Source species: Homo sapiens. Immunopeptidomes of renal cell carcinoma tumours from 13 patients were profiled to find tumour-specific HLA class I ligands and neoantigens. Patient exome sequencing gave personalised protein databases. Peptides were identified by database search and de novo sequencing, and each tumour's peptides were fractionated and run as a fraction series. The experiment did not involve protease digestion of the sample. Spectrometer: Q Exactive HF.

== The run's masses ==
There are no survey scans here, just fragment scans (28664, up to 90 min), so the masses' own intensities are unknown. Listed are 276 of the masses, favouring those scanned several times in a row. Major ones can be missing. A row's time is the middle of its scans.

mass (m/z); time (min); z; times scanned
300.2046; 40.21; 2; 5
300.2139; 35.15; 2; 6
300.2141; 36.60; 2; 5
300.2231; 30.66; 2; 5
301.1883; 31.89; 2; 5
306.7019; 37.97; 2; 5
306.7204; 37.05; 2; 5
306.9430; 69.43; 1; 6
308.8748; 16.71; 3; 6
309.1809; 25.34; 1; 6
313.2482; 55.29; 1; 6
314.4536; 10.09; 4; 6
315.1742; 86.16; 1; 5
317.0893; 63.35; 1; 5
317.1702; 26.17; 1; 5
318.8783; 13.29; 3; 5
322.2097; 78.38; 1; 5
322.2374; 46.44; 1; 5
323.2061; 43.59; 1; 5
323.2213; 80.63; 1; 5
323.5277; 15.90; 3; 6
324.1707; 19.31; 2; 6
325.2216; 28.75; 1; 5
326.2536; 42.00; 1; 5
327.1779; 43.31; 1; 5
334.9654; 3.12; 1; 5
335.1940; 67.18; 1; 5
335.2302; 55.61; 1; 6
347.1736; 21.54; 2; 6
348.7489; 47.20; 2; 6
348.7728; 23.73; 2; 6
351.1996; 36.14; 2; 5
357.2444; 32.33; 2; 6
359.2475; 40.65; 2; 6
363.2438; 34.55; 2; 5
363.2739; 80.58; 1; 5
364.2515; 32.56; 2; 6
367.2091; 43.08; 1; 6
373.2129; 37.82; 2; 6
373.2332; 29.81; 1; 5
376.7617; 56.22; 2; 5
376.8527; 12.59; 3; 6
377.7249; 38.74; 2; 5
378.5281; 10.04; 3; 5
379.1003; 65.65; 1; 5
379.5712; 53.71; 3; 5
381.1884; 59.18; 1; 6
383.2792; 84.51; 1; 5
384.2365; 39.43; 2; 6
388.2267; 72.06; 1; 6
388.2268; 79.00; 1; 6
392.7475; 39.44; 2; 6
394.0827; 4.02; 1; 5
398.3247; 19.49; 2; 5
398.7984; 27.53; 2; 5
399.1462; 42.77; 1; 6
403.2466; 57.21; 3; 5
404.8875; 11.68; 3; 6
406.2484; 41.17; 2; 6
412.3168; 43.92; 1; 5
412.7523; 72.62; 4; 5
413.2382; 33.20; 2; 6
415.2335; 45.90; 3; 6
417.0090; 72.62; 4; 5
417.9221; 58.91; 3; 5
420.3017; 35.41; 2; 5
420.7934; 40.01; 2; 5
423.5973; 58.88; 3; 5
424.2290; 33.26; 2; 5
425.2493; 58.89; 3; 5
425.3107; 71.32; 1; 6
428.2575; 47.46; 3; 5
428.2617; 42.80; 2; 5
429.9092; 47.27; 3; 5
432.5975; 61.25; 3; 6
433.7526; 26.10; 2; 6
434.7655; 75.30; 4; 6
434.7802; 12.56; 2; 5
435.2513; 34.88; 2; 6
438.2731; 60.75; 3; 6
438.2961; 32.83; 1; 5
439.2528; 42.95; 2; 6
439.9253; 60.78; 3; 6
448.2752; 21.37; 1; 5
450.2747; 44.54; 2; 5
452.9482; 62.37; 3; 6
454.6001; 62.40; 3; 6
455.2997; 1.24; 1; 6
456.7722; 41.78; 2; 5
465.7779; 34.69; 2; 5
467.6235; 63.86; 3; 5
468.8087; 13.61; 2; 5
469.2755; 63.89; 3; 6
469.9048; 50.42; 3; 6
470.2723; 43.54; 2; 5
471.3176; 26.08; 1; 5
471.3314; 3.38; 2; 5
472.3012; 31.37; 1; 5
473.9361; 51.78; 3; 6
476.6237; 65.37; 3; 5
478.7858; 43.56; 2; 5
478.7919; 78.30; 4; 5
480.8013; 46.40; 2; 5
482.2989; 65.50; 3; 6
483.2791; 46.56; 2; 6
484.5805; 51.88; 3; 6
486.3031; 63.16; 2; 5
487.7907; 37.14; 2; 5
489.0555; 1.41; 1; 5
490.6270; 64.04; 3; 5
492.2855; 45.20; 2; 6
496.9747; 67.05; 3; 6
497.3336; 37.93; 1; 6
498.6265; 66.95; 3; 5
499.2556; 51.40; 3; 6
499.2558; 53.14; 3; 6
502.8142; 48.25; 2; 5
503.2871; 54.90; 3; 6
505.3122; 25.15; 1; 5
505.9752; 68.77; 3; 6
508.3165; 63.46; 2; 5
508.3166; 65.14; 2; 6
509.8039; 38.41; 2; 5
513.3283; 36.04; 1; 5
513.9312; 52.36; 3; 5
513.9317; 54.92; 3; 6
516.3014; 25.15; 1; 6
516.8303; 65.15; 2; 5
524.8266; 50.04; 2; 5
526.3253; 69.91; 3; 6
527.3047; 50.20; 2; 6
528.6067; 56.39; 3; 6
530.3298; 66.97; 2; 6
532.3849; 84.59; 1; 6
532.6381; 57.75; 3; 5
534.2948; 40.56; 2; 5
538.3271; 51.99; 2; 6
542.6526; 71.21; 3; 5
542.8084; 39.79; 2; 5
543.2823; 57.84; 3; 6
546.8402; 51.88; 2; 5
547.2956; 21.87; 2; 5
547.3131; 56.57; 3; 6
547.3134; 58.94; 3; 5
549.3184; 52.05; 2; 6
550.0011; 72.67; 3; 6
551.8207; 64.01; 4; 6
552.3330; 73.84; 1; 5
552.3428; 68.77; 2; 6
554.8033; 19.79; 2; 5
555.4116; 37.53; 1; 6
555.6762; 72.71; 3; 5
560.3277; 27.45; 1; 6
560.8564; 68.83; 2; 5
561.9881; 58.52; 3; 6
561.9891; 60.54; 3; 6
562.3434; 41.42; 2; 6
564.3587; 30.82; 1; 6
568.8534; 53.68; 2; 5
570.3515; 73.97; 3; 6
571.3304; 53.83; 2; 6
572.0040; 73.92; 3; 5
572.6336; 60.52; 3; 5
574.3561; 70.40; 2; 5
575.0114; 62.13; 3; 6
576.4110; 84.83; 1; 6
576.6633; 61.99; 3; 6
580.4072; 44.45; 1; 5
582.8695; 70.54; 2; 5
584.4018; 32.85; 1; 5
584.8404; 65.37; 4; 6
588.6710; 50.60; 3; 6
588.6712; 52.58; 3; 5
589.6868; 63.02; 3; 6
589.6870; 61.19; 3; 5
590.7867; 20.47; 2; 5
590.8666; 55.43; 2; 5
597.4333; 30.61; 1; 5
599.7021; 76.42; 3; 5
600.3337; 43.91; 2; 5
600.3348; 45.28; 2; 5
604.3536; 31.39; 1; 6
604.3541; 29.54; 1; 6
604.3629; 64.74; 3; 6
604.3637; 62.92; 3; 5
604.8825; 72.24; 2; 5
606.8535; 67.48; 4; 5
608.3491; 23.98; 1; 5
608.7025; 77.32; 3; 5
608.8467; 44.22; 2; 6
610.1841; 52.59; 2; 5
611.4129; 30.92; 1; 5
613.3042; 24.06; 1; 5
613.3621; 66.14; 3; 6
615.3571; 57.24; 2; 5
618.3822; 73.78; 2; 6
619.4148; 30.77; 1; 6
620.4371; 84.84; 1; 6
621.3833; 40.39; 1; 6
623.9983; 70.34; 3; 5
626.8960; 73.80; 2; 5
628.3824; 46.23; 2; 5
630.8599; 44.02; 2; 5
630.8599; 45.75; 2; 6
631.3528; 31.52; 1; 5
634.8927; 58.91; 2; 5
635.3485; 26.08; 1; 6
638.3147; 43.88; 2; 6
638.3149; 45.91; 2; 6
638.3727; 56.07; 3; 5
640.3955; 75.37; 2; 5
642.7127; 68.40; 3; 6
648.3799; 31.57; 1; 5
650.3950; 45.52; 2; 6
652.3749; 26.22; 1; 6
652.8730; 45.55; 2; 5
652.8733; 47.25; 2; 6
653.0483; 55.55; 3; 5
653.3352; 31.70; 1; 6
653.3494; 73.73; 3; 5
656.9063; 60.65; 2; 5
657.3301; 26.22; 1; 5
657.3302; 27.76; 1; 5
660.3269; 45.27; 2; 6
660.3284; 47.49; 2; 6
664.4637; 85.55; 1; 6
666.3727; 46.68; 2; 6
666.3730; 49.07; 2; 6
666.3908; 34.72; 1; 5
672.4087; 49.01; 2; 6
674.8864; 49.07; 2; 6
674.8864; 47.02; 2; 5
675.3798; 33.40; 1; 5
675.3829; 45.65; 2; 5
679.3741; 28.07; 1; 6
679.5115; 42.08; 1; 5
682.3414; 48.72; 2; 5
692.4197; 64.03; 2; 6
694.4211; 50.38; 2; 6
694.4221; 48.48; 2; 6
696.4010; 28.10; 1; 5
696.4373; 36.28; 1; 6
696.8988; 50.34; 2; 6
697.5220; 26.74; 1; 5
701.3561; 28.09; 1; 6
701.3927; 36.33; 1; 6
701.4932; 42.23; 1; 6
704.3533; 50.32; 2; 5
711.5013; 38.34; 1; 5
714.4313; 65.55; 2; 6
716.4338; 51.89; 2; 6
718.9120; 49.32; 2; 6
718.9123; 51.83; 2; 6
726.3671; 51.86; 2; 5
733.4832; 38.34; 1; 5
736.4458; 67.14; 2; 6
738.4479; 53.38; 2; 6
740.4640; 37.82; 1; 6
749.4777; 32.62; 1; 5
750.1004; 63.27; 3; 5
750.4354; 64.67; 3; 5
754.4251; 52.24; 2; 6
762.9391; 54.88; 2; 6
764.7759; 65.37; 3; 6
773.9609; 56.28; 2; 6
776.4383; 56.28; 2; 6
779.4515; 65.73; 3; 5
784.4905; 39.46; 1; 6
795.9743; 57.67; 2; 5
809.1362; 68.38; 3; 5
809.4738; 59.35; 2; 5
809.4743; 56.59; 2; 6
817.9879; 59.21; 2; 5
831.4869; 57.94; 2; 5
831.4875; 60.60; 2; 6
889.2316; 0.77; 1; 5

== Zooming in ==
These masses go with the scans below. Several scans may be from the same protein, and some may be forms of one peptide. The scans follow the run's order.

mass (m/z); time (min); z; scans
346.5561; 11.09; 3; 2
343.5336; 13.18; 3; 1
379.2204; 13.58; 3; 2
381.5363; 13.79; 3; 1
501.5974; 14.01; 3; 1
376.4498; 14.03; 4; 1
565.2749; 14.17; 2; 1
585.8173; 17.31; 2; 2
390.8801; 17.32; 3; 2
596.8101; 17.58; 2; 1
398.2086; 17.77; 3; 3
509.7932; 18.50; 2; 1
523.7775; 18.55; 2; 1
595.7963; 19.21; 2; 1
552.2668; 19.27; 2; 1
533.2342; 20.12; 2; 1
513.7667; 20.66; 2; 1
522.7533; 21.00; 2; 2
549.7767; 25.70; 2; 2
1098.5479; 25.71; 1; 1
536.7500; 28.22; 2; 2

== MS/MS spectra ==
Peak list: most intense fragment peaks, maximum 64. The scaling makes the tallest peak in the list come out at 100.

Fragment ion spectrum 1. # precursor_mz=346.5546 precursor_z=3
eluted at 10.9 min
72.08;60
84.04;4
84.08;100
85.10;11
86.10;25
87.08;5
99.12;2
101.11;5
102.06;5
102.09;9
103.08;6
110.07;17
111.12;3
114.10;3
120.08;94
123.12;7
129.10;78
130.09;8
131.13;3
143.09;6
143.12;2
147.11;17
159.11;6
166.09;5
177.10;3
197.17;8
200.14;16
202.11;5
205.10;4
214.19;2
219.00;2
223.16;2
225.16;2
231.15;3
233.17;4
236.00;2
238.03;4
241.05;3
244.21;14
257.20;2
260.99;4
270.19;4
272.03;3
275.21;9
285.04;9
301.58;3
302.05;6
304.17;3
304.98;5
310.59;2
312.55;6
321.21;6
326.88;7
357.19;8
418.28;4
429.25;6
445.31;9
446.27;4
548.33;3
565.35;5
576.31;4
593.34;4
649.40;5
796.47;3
Fragment assignments:
m/z 147.11: y1 +K
m/z 275.21: y2 +K
m/z 445.31: y4 +VA
m/z 223.16: y4^2
m/z 649.40: y6 +GF
m/z 796.47: y7 +F
m/z 593.34: b5
m/z 129.10: y1-H2O
m/z 130.09: y1-NH3
m/z 257.20: y2-H2O
m/z 225.16: b2-NH3
m/z 429.25: b4-NH3
m/z 576.31: b5-NH3
m/z 101.11: a1
m/z 214.19: a2
m/z 565.35: a5
m/z 304.17: int. GFV
m/z 72.08: imm. V
m/z 84.08: imm. K-NH3
m/z 86.10: imm. L/I
m/z 120.08: imm. F
Best match: KIFGFVAKK
Posterior probability: 0.99
From: Tensin-2 (TNS2, Q63HR2)

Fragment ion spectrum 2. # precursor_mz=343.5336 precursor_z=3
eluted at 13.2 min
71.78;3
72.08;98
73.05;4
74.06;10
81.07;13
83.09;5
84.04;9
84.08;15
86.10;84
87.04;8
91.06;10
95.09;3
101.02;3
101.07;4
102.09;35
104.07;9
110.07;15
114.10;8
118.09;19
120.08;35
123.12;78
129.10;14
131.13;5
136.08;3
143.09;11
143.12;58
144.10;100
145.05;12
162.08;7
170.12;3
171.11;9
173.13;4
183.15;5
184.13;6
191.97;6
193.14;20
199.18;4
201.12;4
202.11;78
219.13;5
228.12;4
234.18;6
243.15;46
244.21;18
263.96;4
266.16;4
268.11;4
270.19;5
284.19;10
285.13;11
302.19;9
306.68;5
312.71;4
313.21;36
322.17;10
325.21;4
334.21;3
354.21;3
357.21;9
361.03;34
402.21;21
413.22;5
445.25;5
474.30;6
Fragment assignments:
m/z 118.09: y1 +V
m/z 219.13: y2 +T
m/z 171.11: b2 +GL
m/z 228.12: b4^2 +FH
m/z 201.12: y2-H2O
m/z 143.12: a2
m/z 72.08: imm. V
m/z 74.06: imm. T
m/z 84.04: imm. Q-NH3
m/z 84.08: imm. K-NH3
m/z 86.10: imm. L/I
m/z 101.07: imm. Q
m/z 110.07: imm. H
m/z 120.08: imm. F
Best match: GLFHKQVTV
Posterior probability: 0.80
From: PDZ domain-containing protein 2 (PDZD2, O15018), if the peptide is right

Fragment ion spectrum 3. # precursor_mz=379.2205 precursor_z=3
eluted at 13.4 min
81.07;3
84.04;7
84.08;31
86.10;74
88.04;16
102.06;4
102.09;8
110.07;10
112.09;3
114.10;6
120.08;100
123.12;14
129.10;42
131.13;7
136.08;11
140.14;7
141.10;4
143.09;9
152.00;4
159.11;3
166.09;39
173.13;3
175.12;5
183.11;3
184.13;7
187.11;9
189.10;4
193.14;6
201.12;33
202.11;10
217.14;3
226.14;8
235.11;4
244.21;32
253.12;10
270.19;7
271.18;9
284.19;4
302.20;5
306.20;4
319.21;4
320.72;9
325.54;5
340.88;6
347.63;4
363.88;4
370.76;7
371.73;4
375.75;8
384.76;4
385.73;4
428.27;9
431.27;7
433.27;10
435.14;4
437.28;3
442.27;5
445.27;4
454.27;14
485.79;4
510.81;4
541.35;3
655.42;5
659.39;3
Fragment assignments:
m/z 166.09: y1 +F
m/z 253.12: y2 +S
m/z 129.10: b2^2 +KK
m/z 655.42: b5 +LER
m/z 385.73: b6^2 +D
m/z 442.27: b7^2 +L
m/z 485.79: b8^2 +S
m/z 235.11: y2-H2O
m/z 319.21: b5-H2O^2
m/z 433.27: b7-H2O^2
m/z 173.13: int. LS-CO
m/z 183.11: int. LS-H2O
m/z 201.12: int. LS
m/z 84.04: imm. E-H2O
m/z 84.08: imm. K-NH3
m/z 86.10: imm. L/I
m/z 88.04: imm. D
m/z 102.06: imm. E
m/z 112.09: imm. R-NH3
m/z 120.08: imm. F
Best match: KKLERDLSF
Posterior probability: 0.98
From: Mitogen-activated protein kinase kinase kinase 20 (MAP3K20, Q9NYL2)

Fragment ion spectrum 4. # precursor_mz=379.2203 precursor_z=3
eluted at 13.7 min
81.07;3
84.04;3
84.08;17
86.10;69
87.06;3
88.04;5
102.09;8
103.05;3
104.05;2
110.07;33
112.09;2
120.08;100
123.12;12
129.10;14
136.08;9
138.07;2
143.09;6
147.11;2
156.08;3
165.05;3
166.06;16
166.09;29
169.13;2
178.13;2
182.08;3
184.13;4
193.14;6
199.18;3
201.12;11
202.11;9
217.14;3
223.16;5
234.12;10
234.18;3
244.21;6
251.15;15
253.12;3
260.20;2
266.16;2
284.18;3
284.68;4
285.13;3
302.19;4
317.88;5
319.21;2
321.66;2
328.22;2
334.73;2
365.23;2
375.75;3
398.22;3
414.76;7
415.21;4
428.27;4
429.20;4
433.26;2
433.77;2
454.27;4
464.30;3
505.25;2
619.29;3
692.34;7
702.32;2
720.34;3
Same precursor as scan 3 and at about the same time. Recurring here: scan 3's b2^2, y1 and y2.
Fragment assignments:
m/z 166.09: y1 +F
m/z 253.12: y2 +S
m/z 129.10: b2^2 +KK
m/z 328.22: b5^2 +LER
m/z 319.21: b5-H2O^2
m/z 433.26: b7-H2O^2
m/z 433.77: b7-NH3^2
m/z 201.12: int. LS
m/z 84.04: imm. E-H2O
m/z 84.08: imm. K-NH3
m/z 86.10: imm. L/I
m/z 88.04: imm. D
m/z 112.09: imm. R-NH3
m/z 120.08: imm. F
Best match: KKLERDLSF
Posterior probability: 0.85
From: Mitogen-activated protein kinase kinase kinase 20 (MAP3K20, Q9NYL2)

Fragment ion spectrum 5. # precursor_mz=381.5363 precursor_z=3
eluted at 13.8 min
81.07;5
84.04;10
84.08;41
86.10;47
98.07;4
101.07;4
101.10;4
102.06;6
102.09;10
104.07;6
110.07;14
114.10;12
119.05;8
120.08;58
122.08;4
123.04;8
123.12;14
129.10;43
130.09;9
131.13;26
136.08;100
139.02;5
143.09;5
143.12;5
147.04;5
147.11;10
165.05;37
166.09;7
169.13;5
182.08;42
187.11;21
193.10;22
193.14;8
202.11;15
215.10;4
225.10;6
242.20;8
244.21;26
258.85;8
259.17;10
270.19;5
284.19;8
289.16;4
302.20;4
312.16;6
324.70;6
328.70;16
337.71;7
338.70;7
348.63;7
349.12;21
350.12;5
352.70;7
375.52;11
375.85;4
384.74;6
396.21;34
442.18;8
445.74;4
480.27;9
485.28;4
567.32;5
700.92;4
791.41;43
Fragment assignments:
m/z 182.08: y1 +Y
m/z 225.10: b2 +SH
m/z 480.27: b4 +RV
m/z 289.16: b5^2 +P
m/z 338.70: b6^2 +V
m/z 791.41: b7 +D
m/z 396.21: b7^2
m/z 445.74: b8^2 +V
m/z 312.16: int. PVD
m/z 110.07: imm. H
m/z 136.08: imm. Y
Best match: SHRVPVDVAY
Posterior probability: 0.99
From: Plectin (PLEC, Q15149) (or a close relative)

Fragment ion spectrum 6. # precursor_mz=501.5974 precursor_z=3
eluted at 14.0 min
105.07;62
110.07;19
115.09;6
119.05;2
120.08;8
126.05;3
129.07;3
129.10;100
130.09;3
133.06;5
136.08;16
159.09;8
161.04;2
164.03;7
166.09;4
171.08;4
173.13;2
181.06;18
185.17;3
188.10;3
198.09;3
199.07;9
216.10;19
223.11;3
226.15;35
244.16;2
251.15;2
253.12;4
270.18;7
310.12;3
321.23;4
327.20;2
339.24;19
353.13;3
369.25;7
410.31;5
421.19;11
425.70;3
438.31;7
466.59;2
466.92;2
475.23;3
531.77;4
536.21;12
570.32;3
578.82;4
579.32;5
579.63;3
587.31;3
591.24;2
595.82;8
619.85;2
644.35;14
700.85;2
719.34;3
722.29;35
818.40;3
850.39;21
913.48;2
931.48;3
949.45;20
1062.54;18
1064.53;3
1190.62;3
Fragment assignments:
m/z 421.19: y3 +RDM
m/z 536.21: y4 +D
m/z 722.29: y5 +W
m/z 850.39: y6 +K
m/z 425.70: y6^2
m/z 949.45: y7 +V
m/z 475.23: y7^2
m/z 1062.54: y8 +I
m/z 531.77: y8^2
m/z 595.82: y9^2 +K
m/z 644.35: y10^2 +P
m/z 216.10: b2 +SQ
m/z 327.20: b6^2
m/z 619.85: b10^2
m/z 353.13: y5-NH3^2
m/z 587.31: y9-NH3^2
m/z 198.09: b2-H2O
m/z 199.07: b2-NH3
m/z 188.10: a2
m/z 339.24: int. PKI
m/z 438.31: int. PKIV
m/z 159.09: imm. W
Best match: SQPKIVKWDRDM
Posterior probability: 0.99
From: Beta-2-microglobulin (B2M, P61769)

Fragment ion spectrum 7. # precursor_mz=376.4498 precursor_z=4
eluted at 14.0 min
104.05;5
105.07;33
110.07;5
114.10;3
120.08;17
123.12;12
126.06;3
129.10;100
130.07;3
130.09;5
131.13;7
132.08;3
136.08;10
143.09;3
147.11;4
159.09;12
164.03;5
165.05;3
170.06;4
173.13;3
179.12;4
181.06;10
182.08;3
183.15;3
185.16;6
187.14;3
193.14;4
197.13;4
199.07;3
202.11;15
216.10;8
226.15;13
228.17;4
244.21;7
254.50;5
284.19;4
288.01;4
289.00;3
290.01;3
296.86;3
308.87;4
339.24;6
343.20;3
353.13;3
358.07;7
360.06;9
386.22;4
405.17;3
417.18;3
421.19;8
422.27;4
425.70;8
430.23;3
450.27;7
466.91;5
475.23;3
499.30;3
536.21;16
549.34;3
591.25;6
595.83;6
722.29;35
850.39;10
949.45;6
Same neutral mass as scan 6, in a different charge state and at about the same time. Recurring here: scan 6's y3, y4, y5, y6, y6^2, y7, y7^2 and y9^2.
Fragment assignments:
m/z 421.19: y3 +RDM
m/z 536.21: y4 +D
m/z 722.29: y5 +W
m/z 850.39: y6 +K
m/z 425.70: y6^2
m/z 949.45: y7 +V
m/z 475.23: y7^2
m/z 595.83: y9^2 +KI
m/z 216.10: b2 +SQ
m/z 353.13: y5-NH3^2
m/z 417.18: y6-NH3^2
m/z 199.07: b2-NH3
m/z 339.24: int. PKI
m/z 104.05: imm. M
m/z 159.09: imm. W
Best match: SQPKIVKWDRDM
Posterior probability: 0.99
From: Beta-2-microglobulin (B2M, P61769)

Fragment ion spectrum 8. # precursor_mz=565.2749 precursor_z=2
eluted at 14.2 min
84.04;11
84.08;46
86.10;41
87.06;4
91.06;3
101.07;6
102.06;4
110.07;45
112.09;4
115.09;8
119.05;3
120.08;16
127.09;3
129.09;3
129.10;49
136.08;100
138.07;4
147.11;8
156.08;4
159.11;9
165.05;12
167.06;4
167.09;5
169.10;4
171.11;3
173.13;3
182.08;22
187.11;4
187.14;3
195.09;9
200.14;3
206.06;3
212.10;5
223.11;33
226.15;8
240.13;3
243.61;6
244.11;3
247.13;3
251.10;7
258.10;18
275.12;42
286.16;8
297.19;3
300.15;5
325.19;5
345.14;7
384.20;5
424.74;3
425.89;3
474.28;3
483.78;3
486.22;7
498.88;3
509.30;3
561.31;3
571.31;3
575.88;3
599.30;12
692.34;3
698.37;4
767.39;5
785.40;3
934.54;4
Fragment assignments:
m/z 182.08: y1 +Y
m/z 345.14: y2 +Y
m/z 275.12: b2 +HH
m/z 486.22: b4 +PN
m/z 243.61: b4^2
m/z 599.30: b5 +I
m/z 300.15: b5^2
m/z 698.37: b6 +V
m/z 785.40: b7 +S
m/z 767.39: b7-H2O
m/z 384.20: b7-H2O^2
m/z 247.13: a2
m/z 571.31: a5
m/z 159.11: int. VS-CO
m/z 169.10: int. VS-H2O
m/z 187.11: int. VS
m/z 212.10: int. PN
m/z 223.11: int. SY-CO
m/z 251.10: int. SY
m/z 325.19: int. PNI
m/z 86.10: imm. L/I
m/z 87.06: imm. N
m/z 110.07: imm. H
m/z 136.08: imm. Y
Best match: HHPNIVSYY
Posterior probability: 0.99
From: Serine/threonine-protein kinase OSR1 (OXSR1, O95747)

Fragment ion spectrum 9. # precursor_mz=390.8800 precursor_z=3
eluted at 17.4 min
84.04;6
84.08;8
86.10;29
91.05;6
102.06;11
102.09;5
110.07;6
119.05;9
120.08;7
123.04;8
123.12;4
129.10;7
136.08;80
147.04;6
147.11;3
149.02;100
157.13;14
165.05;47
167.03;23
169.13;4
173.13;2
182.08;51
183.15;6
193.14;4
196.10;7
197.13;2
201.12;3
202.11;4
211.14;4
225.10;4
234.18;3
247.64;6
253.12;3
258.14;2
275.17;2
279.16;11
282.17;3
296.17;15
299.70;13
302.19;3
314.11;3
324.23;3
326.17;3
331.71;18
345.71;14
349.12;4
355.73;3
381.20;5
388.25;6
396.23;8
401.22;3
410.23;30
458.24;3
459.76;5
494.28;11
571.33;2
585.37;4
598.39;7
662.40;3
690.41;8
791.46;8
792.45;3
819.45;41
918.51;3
Fragment assignments:
m/z 182.08: y1 +Y
m/z 253.12: y2 +A
m/z 225.10: b2 +SH
m/z 381.20: b3 +R
m/z 494.28: b4 +L
m/z 247.64: b4^2
m/z 296.17: b5^2 +P
m/z 690.41: b6 +V
m/z 345.71: b6^2
m/z 819.45: b7 +E
m/z 410.23: b7^2
m/z 918.51: b8 +V
m/z 459.76: b8^2
m/z 401.22: b7-H2O^2
m/z 662.40: a6
m/z 791.46: a7
m/z 169.13: int. PV-CO
m/z 183.15: int. LP-CO
m/z 197.13: int. PV
m/z 211.14: int. LP
m/z 326.17: int. PVE
m/z 84.04: imm. E-H2O
m/z 86.10: imm. L/I
m/z 102.06: imm. E
m/z 110.07: imm. H
m/z 136.08: imm. Y
Best match: SHRLPVEVAY
Posterior probability: 0.99
From: Plectin (PLEC, Q15149)

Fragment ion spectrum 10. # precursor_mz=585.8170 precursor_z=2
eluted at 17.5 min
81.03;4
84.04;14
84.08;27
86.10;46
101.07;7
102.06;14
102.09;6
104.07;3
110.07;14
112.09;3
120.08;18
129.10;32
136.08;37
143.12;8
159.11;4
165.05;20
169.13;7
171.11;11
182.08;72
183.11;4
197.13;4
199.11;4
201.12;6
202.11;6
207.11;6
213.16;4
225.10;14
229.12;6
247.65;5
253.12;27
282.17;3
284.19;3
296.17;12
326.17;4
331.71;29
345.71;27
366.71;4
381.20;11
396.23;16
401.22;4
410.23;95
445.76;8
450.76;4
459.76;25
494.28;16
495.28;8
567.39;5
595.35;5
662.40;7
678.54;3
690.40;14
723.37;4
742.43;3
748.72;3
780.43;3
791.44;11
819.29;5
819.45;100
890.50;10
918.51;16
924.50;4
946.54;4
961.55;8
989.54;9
The same neutral mass as scan 9, at another charge and at about the same time. Recurring here: scan 9's b6, b6^2, b7, b7^2, b8, b8^2, y1 and y2.
Fragment assignments:
m/z 182.08: y1 +Y
m/z 253.12: y2 +A
m/z 946.54: y8
m/z 225.10: b2 +SH
m/z 381.20: b3 +R
m/z 494.28: b4 +L
m/z 296.17: b5^2 +P
m/z 690.40: b6 +V
m/z 345.71: b6^2
m/z 819.45: b7 +E
m/z 410.23: b7^2
m/z 918.51: b8 +V
m/z 459.76: b8^2
m/z 989.54: b9 +A
m/z 495.28: b9^2
m/z 401.22: b7-H2O^2
m/z 450.76: b8-H2O^2
m/z 961.55: a9
m/z 143.12: int. VA-CO
m/z 169.13: int. PV-CO
m/z 171.11: int. VA
m/z 197.13: int. PV
m/z 201.12: int. VE-CO
m/z 229.12: int. VE
m/z 326.17: int. PVE
m/z 84.04: imm. E-H2O
m/z 86.10: imm. L/I
m/z 102.06: imm. E
m/z 110.07: imm. H
m/z 112.09: imm. R-NH3
m/z 136.08: imm. Y
Best match: SHRLPVEVAY
Posterior probability: 0.99
From: Plectin (PLEC, Q15149)

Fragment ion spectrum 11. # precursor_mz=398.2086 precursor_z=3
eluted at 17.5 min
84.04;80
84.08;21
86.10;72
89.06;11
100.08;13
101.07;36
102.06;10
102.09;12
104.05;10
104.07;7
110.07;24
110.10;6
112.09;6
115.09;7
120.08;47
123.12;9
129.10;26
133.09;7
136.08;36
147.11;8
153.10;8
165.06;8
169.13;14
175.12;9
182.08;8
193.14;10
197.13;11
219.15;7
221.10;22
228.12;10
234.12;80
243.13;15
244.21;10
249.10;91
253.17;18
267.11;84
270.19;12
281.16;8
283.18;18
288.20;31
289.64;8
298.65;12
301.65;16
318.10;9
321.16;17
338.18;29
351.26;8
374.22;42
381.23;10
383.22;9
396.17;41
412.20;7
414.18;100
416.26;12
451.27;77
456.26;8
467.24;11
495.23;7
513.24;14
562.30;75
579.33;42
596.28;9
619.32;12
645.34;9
Fragment assignments:
m/z 182.08: y1 +Y
m/z 338.18: y2 +R
m/z 451.27: y3 +L
m/z 579.33: y4 +Q
m/z 267.11: b2 +EH
m/z 414.18: b3 +F
m/z 513.24: b4 +V
m/z 321.16: y2-NH3
m/z 562.30: y4-NH3
m/z 249.10: b2-H2O
m/z 396.17: b3-H2O
m/z 495.23: b4-H2O
m/z 596.28: b5-H2O
m/z 298.65: b5-H2O^2
m/z 102.06: a1
m/z 270.19: int. LR
m/z 84.04: imm. E-H2O
m/z 86.10: imm. L/I
m/z 101.07: imm. Q
m/z 110.07: imm. H
m/z 112.09: imm. R-NH3
m/z 120.08: imm. F
m/z 136.08: imm. Y
Best match: EHFVTQLRY
Posterior probability: 0.99
From: Phospholipase A and acyltransferase 4 (PLAAT4, Q9UL19)

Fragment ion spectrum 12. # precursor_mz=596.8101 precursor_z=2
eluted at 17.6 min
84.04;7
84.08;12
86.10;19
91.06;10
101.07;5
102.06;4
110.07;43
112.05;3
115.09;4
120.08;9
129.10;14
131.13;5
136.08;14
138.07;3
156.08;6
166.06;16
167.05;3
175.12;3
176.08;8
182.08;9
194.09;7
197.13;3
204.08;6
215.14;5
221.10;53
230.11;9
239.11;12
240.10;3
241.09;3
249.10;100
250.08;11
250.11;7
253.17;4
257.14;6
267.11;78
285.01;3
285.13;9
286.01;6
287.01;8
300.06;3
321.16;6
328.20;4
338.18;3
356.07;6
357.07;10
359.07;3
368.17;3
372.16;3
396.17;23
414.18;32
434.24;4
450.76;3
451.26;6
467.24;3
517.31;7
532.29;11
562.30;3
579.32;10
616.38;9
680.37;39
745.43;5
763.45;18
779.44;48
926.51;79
The same neutral mass as scan 11, at another charge and at about the same time. Shared peaks include that scan's b2, b3, y1, y2, y3 and y4.
Fragment assignments:
m/z 182.08: y1 +Y
m/z 338.18: y2 +R
m/z 451.26: y3 +L
m/z 579.32: y4 +Q
m/z 680.37: y5 +T
m/z 779.44: y6 +V
m/z 926.51: y7 +F
m/z 532.29: y8^2 +H
m/z 267.11: b2 +EH
m/z 414.18: b3 +F
m/z 321.16: y2-NH3
m/z 434.24: y3-NH3
m/z 562.30: y4-NH3
m/z 249.10: b2-H2O
m/z 396.17: b3-H2O
m/z 102.06: a1
m/z 239.11: a2
m/z 230.11: int. TQ
m/z 257.14: int. HF-CO
m/z 285.13: int. HF
m/z 84.04: imm. E-H2O
m/z 86.10: imm. L/I
m/z 101.07: imm. Q
m/z 110.07: imm. H
m/z 120.08: imm. F
m/z 136.08: imm. Y
Best match: EHFVTQLRY
Posterior probability: 0.99
From: Phospholipase A and acyltransferase 4 (PLAAT4, Q9UL19)

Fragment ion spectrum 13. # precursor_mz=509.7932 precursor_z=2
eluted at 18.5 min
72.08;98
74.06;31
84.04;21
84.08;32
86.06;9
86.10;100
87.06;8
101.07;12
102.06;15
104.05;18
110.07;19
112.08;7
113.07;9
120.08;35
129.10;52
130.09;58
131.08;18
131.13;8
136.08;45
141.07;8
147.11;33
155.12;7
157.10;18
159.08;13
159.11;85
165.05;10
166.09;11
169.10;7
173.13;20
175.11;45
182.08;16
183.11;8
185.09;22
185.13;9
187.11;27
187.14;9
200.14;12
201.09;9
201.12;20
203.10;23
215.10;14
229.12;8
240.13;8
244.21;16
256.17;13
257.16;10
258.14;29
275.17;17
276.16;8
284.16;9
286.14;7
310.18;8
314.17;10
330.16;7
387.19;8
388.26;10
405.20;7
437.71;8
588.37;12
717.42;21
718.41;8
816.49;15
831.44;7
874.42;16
Fragment assignments:
m/z 147.11: y1 +K
m/z 275.17: y2 +Q
m/z 388.26: y3 +I
m/z 588.37: y5 +SL
m/z 717.42: y6 +E
m/z 816.49: y7 +V
m/z 203.10: b2 +TT
m/z 129.10: y1-H2O
m/z 130.09: y1-NH3
m/z 257.16: y2-H2O
m/z 258.14: y2-NH3
m/z 185.09: b2-H2O
m/z 284.16: b3-H2O
m/z 74.06: a1
m/z 175.11: a2
m/z 173.13: int. TV-CO
m/z 183.11: int. TV-H2O
m/z 201.12: int. TV
m/z 229.12: int. VE
m/z 330.16: int. TVE
m/z 72.08: imm. V
m/z 84.04: imm. E-H2O
m/z 84.08: imm. K-NH3
m/z 86.10: imm. L/I
m/z 101.07: imm. Q
m/z 102.06: imm. E
Best match: TTVESLIQK
Posterior probability: 0.99
From: F-BAR domain only protein 2 (FCHO2, Q0JRZ9)

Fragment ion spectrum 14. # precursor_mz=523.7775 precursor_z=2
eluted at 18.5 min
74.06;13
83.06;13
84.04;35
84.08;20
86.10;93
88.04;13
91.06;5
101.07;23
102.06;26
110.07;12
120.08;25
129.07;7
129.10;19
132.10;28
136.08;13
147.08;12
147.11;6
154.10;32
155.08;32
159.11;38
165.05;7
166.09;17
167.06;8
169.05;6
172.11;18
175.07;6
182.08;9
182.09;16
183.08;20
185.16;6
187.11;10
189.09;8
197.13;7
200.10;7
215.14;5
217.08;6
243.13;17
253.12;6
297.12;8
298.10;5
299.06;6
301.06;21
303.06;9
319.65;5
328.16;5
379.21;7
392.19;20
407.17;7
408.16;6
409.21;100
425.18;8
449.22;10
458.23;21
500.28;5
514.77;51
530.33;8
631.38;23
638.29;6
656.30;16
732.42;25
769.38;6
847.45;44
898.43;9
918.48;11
Fragment assignments:
m/z 132.10: y1 +L
m/z 530.33: y4 +RLE
m/z 631.38: y5 +T
m/z 732.42: y6 +T
m/z 847.45: y7 +D
m/z 918.48: y8 +A
m/z 200.10: b2 +QA
m/z 458.23: b8^2
m/z 243.13: y2-H2O
m/z 182.09: b2-H2O
m/z 183.08: b2-NH3
m/z 297.12: b3-H2O
m/z 298.10: b3-NH3
m/z 656.30: b6-NH3
m/z 328.16: b6-H2O^2
m/z 769.38: b7-NH3
m/z 898.43: b8-NH3
m/z 449.22: b8-H2O^2
m/z 101.07: a1
m/z 172.11: a2
m/z 514.77: parent-H2O^2
m/z 189.09: int. DT-CO
m/z 217.08: int. DT
m/z 500.28: int. TRLE
m/z 74.06: imm. T
m/z 84.04: imm. E-H2O
m/z 86.10: imm. L/I
m/z 88.04: imm. D
m/z 102.06: imm. E
Best match: QADTTRLEL
Posterior probability: 0.99
From: BBSome complex member BBS7 (BBS7, Q8IWZ6)

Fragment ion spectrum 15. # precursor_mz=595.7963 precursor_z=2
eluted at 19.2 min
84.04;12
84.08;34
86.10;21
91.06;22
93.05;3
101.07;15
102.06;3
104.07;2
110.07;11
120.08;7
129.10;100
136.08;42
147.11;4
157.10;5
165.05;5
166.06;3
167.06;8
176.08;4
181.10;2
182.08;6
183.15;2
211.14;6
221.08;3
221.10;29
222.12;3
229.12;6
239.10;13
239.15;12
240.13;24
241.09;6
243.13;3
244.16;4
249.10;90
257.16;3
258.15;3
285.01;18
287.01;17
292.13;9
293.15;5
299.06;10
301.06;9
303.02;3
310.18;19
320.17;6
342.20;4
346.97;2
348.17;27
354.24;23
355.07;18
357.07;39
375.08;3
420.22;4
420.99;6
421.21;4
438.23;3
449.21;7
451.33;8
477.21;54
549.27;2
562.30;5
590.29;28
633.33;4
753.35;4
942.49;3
Fragment assignments:
m/z 182.08: y1 +Y
m/z 310.18: y2 +K
m/z 438.23: y3 +Q
m/z 942.49: y7
m/z 249.10: b2 +(pyro)-QH
m/z 348.17: b3 +V
m/z 477.21: b4 +E
m/z 590.29: b5 +L
m/z 753.35: b6 +Y
m/z 293.15: y2-NH3
m/z 420.22: y3-H2O
m/z 421.21: y3-NH3
m/z 84.04: a1
m/z 221.10: a2
m/z 320.17: a3
m/z 449.21: a4
m/z 562.30: a5
m/z 229.12: int. VE
m/z 243.13: int. EL
m/z 257.16: int. QK
m/z 292.13: int. YQ
m/z 342.20: int. VEL
m/z 84.08: imm. K-NH3
m/z 86.10: imm. L/I
m/z 101.07: imm. Q
m/z 102.06: imm. E
m/z 110.07: imm. H
m/z 136.08: imm. Y
Best match: (pyro)-QHVELYQKY
Posterior probability: 0.99
From: Transforming growth factor beta-1 proprotein (TGFB1, P01137)

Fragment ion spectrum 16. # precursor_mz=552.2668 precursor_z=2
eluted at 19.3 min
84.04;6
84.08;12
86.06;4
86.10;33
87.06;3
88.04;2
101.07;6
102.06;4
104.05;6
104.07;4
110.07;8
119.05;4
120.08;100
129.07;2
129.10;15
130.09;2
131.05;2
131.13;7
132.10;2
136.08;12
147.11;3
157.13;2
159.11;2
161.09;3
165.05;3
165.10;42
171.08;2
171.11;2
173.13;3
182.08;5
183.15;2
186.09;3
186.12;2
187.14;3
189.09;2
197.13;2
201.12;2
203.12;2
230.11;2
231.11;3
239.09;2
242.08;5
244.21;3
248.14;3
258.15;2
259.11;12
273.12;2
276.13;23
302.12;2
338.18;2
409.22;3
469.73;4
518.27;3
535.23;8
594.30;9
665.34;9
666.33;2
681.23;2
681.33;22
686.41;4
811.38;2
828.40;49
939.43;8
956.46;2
Fragment assignments:
m/z 182.08: y1 +Y
m/z 338.18: y2 +R
m/z 409.22: y3 +A
m/z 594.30: y5 +GQ
m/z 681.33: y6 +S
m/z 828.40: y7 +F
m/z 956.46: y8 +Q
m/z 276.13: b2 +FQ
m/z 811.38: y7-NH3
m/z 939.43: y8-NH3
m/z 469.73: y8-H2O^2
m/z 259.11: b2-NH3
m/z 248.14: a2
m/z 273.12: int. SGQ
m/z 84.04: imm. Q-NH3
m/z 101.07: imm. Q
m/z 120.08: imm. F
m/z 136.08: imm. Y
Best match: FQFSGQARY
Posterior probability: 0.99
From: Amino acid transporter heavy chain SLC3A1 (SLC3A1, Q07837)

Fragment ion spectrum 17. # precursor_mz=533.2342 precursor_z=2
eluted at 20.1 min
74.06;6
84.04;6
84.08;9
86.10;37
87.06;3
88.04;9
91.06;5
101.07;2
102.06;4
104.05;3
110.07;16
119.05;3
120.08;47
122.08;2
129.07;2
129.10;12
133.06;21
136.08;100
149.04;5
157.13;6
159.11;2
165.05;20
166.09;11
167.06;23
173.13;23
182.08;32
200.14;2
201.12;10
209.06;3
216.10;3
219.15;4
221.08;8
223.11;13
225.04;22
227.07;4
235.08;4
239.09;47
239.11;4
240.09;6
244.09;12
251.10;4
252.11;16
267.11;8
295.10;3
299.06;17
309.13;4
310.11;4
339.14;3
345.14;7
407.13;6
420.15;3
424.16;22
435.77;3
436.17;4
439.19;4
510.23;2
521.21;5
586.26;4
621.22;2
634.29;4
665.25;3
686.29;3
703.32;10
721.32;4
Fragment assignments:
m/z 182.08: y1 +Y
m/z 345.14: y2 +Y
m/z 252.11: b2 +NH
m/z 309.13: b3 +G
m/z 424.16: b4 +D
m/z 521.21: b5 +P
m/z 634.29: b6 +L
m/z 721.32: b7 +S
m/z 235.08: b2-NH3
m/z 407.13: b4-NH3
m/z 703.32: b7-H2O
m/z 87.06: a1
m/z 310.11: int. HGD
m/z 86.10: imm. L/I
m/z 88.04: imm. D
m/z 110.07: imm. H
m/z 136.08: imm. Y
Best match: NHGDPLSYY
Posterior probability: 0.99
From: Tetratricopeptide repeat protein 14 (TTC14, Q96N46)

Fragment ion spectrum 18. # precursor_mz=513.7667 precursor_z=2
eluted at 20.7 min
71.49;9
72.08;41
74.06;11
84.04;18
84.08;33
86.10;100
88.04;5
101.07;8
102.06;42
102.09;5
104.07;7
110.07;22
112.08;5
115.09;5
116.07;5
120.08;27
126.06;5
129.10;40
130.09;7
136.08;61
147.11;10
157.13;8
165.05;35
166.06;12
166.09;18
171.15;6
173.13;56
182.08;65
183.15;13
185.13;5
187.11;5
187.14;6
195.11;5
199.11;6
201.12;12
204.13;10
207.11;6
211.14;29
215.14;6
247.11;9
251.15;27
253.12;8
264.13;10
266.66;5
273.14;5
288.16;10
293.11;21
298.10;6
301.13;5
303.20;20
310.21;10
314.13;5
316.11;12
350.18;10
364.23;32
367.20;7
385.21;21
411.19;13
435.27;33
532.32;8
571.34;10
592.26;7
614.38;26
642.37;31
Fragment assignments:
m/z 182.08: y1 +Y
m/z 592.26: y5
m/z 251.15: b2 +IH
m/z 364.23: b3 +L
m/z 435.27: b4 +A
m/z 532.32: b5 +P
m/z 266.66: b5^2
m/z 293.11: y2-H2O
m/z 314.13: int. PSE
m/z 411.19: int. PPSE
m/z 84.04: imm. E-H2O
m/z 86.10: imm. L/I
m/z 102.06: imm. E
m/z 110.07: imm. H
m/z 136.08: imm. Y
Best match: IHLAPPSEY
Posterior probability: 0.98
From: Phospholipase A and acyltransferase 4 (PLAAT4, Q9UL19)

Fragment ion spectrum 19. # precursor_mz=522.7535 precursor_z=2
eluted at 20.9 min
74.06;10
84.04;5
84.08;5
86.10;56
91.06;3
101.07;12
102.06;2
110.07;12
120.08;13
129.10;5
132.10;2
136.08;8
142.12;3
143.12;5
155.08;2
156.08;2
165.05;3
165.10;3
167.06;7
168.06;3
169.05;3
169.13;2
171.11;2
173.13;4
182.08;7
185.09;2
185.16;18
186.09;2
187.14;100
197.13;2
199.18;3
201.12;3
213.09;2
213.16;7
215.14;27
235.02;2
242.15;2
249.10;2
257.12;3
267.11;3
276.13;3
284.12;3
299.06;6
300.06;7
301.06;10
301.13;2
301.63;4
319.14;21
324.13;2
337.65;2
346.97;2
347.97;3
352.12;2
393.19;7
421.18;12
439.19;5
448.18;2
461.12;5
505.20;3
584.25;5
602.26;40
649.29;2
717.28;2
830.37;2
Fragment assignments:
m/z 182.08: y1 +Y
m/z 319.14: y2 +H
m/z 448.18: y3 +E
m/z 505.20: y4 +G
m/z 602.26: y5 +P
m/z 301.63: y5^2
m/z 717.28: y6 +D
m/z 830.37: y7 +L
m/z 215.14: b2 +TL
m/z 301.13: y2-H2O
m/z 584.25: y5-H2O
m/z 197.13: b2-H2O
m/z 74.06: a1
m/z 187.14: a2
m/z 155.08: int. PG
m/z 185.09: int. DP-CO
m/z 213.09: int. DP
m/z 249.10: int. EH-H2O
m/z 267.11: int. EH
m/z 284.12: int. PGE
m/z 324.13: int. GEH
m/z 421.18: int. PGEH
m/z 84.04: imm. E-H2O
m/z 86.10: imm. L/I
m/z 102.06: imm. E
m/z 110.07: imm. H
m/z 136.08: imm. Y
Best match: TLLDPGEHY
Posterior probability: 0.99
From: Oncostatin-M-specific receptor subunit beta (OSMR, Q99650)

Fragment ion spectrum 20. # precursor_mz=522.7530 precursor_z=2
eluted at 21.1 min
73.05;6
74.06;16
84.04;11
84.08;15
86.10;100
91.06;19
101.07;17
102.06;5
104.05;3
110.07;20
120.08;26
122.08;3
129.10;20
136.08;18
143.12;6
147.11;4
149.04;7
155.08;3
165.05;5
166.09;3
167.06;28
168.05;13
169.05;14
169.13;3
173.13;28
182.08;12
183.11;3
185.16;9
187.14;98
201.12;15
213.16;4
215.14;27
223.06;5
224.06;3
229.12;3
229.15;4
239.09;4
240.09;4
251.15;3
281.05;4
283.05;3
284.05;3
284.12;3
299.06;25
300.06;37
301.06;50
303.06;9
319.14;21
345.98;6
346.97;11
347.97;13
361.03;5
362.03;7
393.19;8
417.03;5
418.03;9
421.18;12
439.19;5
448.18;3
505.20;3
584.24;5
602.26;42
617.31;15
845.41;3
The same precursor as scan 19 and at about the same time. The peaks in common include scan 19's b2, y1, y2, y3, y4 and y5.
Fragment assignments:
m/z 182.08: y1 +Y
m/z 319.14: y2 +H
m/z 448.18: y3 +E
m/z 505.20: y4 +G
m/z 602.26: y5 +P
m/z 215.14: b2 +TL
m/z 584.24: y5-H2O
m/z 845.41: b8-H2O
m/z 74.06: a1
m/z 187.14: a2
m/z 155.08: int. PG
m/z 201.12: int. LD-CO
m/z 229.12: int. LD
m/z 284.12: int. PGE
m/z 421.18: int. PGEH
m/z 84.04: imm. E-H2O
m/z 86.10: imm. L/I
m/z 102.06: imm. E
m/z 110.07: imm. H
m/z 136.08: imm. Y
Best match: TLLDPGEHY
Posterior probability: 0.99
From: Oncostatin-M-specific receptor subunit beta (OSMR, Q99650)

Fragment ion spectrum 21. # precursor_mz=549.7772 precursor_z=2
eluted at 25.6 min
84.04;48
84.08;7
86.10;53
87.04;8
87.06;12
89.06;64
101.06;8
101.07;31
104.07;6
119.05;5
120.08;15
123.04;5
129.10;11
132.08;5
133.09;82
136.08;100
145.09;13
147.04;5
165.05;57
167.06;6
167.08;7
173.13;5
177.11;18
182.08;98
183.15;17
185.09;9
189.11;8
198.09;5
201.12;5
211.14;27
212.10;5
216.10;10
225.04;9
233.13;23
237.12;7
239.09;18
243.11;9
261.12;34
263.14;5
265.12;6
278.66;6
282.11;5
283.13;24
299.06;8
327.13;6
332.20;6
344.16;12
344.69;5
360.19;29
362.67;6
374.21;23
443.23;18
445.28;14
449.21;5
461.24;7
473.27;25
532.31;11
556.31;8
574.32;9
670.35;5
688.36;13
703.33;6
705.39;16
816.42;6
Fragment assignments:
m/z 182.08: y1 +Y
m/z 283.13: y2 +T
m/z 211.14: b2 +LP
m/z 374.21: b3 +Y
m/z 473.27: b4 +V
m/z 574.32: b5 +T
m/z 688.36: b6 +N
m/z 816.42: b7 +Q
m/z 265.12: y2-H2O
m/z 556.31: b5-H2O
m/z 670.35: b6-H2O
m/z 183.15: a2
m/z 445.28: a4
m/z 344.16: int. TNQ
m/z 360.19: int. PYV
m/z 461.24: int. PYVT
m/z 703.33: int. PYVTNQ
m/z 84.04: imm. Q-NH3
m/z 86.10: imm. L/I
m/z 87.06: imm. N
m/z 101.07: imm. Q
m/z 136.08: imm. Y
Best match: LPYVTNQTY
Posterior probability: 0.99
From: Rho guanine nucleotide exchange factor 5 (ARHGEF5, Q12774)

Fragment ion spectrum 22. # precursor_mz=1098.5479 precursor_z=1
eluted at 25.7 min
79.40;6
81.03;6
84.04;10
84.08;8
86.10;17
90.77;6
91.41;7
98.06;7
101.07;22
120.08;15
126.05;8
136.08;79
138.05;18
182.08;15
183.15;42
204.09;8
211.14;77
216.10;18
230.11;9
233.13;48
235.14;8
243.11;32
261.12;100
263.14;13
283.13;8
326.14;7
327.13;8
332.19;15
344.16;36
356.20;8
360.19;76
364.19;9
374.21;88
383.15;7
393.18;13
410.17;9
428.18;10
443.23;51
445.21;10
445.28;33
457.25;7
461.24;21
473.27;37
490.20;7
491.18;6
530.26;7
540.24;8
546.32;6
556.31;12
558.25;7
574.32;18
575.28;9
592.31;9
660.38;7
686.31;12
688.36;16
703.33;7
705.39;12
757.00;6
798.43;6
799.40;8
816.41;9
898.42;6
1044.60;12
The same neutral mass as scan 21, in a different charge state and at about the same time. The peaks in common include that scan's b2, b3, b4, b5, b6, b7, y1 and y2.
Fragment assignments:
m/z 182.08: y1 +Y
m/z 283.13: y2 +T
m/z 211.14: b2 +LP
m/z 374.21: b3 +Y
m/z 473.27: b4 +V
m/z 574.32: b5 +T
m/z 688.36: b6 +N
m/z 816.41: b7 +Q
m/z 393.18: y3-H2O
m/z 556.31: b5-H2O
m/z 799.40: b7-NH3
m/z 183.15: a2
m/z 445.28: a4
m/z 546.32: a5
m/z 326.14: int. TNQ-H2O
m/z 344.16: int. TNQ
m/z 360.19: int. PYV
m/z 364.19: int. YVT
m/z 443.23: int. VTNQ
m/z 461.24: int. PYVT
m/z 575.28: int. PYVTN
m/z 84.04: imm. Q-NH3
m/z 86.10: imm. L/I
m/z 101.07: imm. Q
m/z 136.08: imm. Y
Best match: LPYVTNQTY
Posterior probability: 0.99
From: Rho guanine nucleotide exchange factor 5 (ARHGEF5, Q12774)

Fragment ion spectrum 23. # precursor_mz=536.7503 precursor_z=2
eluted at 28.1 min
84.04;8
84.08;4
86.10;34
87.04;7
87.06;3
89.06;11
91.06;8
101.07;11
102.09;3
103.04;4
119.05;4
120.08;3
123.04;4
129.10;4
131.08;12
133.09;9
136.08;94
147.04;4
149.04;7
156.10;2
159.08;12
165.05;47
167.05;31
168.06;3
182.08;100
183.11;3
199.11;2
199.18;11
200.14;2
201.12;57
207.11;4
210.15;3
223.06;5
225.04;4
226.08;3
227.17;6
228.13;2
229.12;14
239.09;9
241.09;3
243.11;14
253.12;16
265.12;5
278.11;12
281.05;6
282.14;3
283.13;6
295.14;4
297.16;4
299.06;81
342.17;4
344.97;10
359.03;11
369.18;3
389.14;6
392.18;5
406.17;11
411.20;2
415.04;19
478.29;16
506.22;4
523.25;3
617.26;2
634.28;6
Fragment assignments:
m/z 182.08: y1 +Y
m/z 253.12: y2 +A
m/z 229.12: b2 +DI
m/z 392.18: b3 +Y
m/z 506.22: b4 +N
m/z 634.28: b5 +Q
m/z 617.26: b5-NH3
m/z 201.12: a2
m/z 131.08: int. SA-CO
m/z 159.08: int. SA
m/z 200.14: int. QV-CO
m/z 228.13: int. QV
m/z 243.11: int. NQ
m/z 278.11: int. YN
m/z 342.17: int. NQV
m/z 406.17: int. YNQ
m/z 84.04: imm. Q-NH3
m/z 86.10: imm. L/I
m/z 87.06: imm. N
m/z 101.07: imm. Q
m/z 136.08: imm. Y
Best match: DIYNQVSAY
Posterior probability: 0.99
From: WASH complex subunit 5 (WASHC5, Q12768)

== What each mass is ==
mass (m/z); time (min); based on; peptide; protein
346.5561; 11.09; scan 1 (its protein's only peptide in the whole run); KIFGFVAKK; TNS2 (rests on one peptide)
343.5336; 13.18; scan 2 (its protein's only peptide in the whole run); GLFHKQVTV (uncertain); PDZD2, if the peptide is right (rests on one peptide)
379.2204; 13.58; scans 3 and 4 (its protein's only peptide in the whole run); KKLERDLSF; MAP3K20 (rests on one peptide)
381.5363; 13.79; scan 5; SHRVPVDVAY; PLEC (or a close relative)
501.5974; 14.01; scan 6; SQPKIVKWDRDM; B2M
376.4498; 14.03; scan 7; SQPKIVKWDRDM; B2M
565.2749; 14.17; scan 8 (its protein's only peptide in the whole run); HHPNIVSYY; OXSR1 (rests on one peptide)
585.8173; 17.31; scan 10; SHRLPVEVAY; PLEC
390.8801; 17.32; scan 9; SHRLPVEVAY; PLEC
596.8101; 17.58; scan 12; EHFVTQLRY; PLAAT4
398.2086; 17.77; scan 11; EHFVTQLRY; PLAAT4
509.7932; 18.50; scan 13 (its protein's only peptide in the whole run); TTVESLIQK; FCHO2 (rests on one peptide)
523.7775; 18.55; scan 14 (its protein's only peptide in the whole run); QADTTRLEL; BBS7 (rests on one peptide)
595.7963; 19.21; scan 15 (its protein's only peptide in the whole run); (pyro)-QHVELYQKY; TGFB1 (rests on one peptide)
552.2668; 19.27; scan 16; FQFSGQARY; SLC3A1
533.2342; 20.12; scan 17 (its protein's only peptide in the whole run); NHGDPLSYY; TTC14 (rests on one peptide)
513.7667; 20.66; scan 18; IHLAPPSEY; PLAAT4
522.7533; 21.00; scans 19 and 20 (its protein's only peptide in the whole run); TLLDPGEHY; OSMR (rests on one peptide)
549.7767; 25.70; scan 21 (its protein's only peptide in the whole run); LPYVTNQTY; ARHGEF5 (rests on one peptide)
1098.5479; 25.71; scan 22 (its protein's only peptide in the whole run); LPYVTNQTY; ARHGEF5 (rests on one peptide)
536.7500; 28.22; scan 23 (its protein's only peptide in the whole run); DIYNQVSAY; WASHC5 (rests on one peptide)

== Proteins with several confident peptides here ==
- Scans 5, 9 and 10: 2 peptides of Plectin (PLEC, Q15149). These scans cover residues 2958-2967 and 4195-4204 of its 4684 residues. 1 of the peptides could also come from a close relative.
- Scans 11, 12 and 18: 2 peptides of Phospholipase A and acyltransferase 4 (PLAAT4, Q9UL19). These scans cover residues 34-42 and 114-122 of its 164 residues.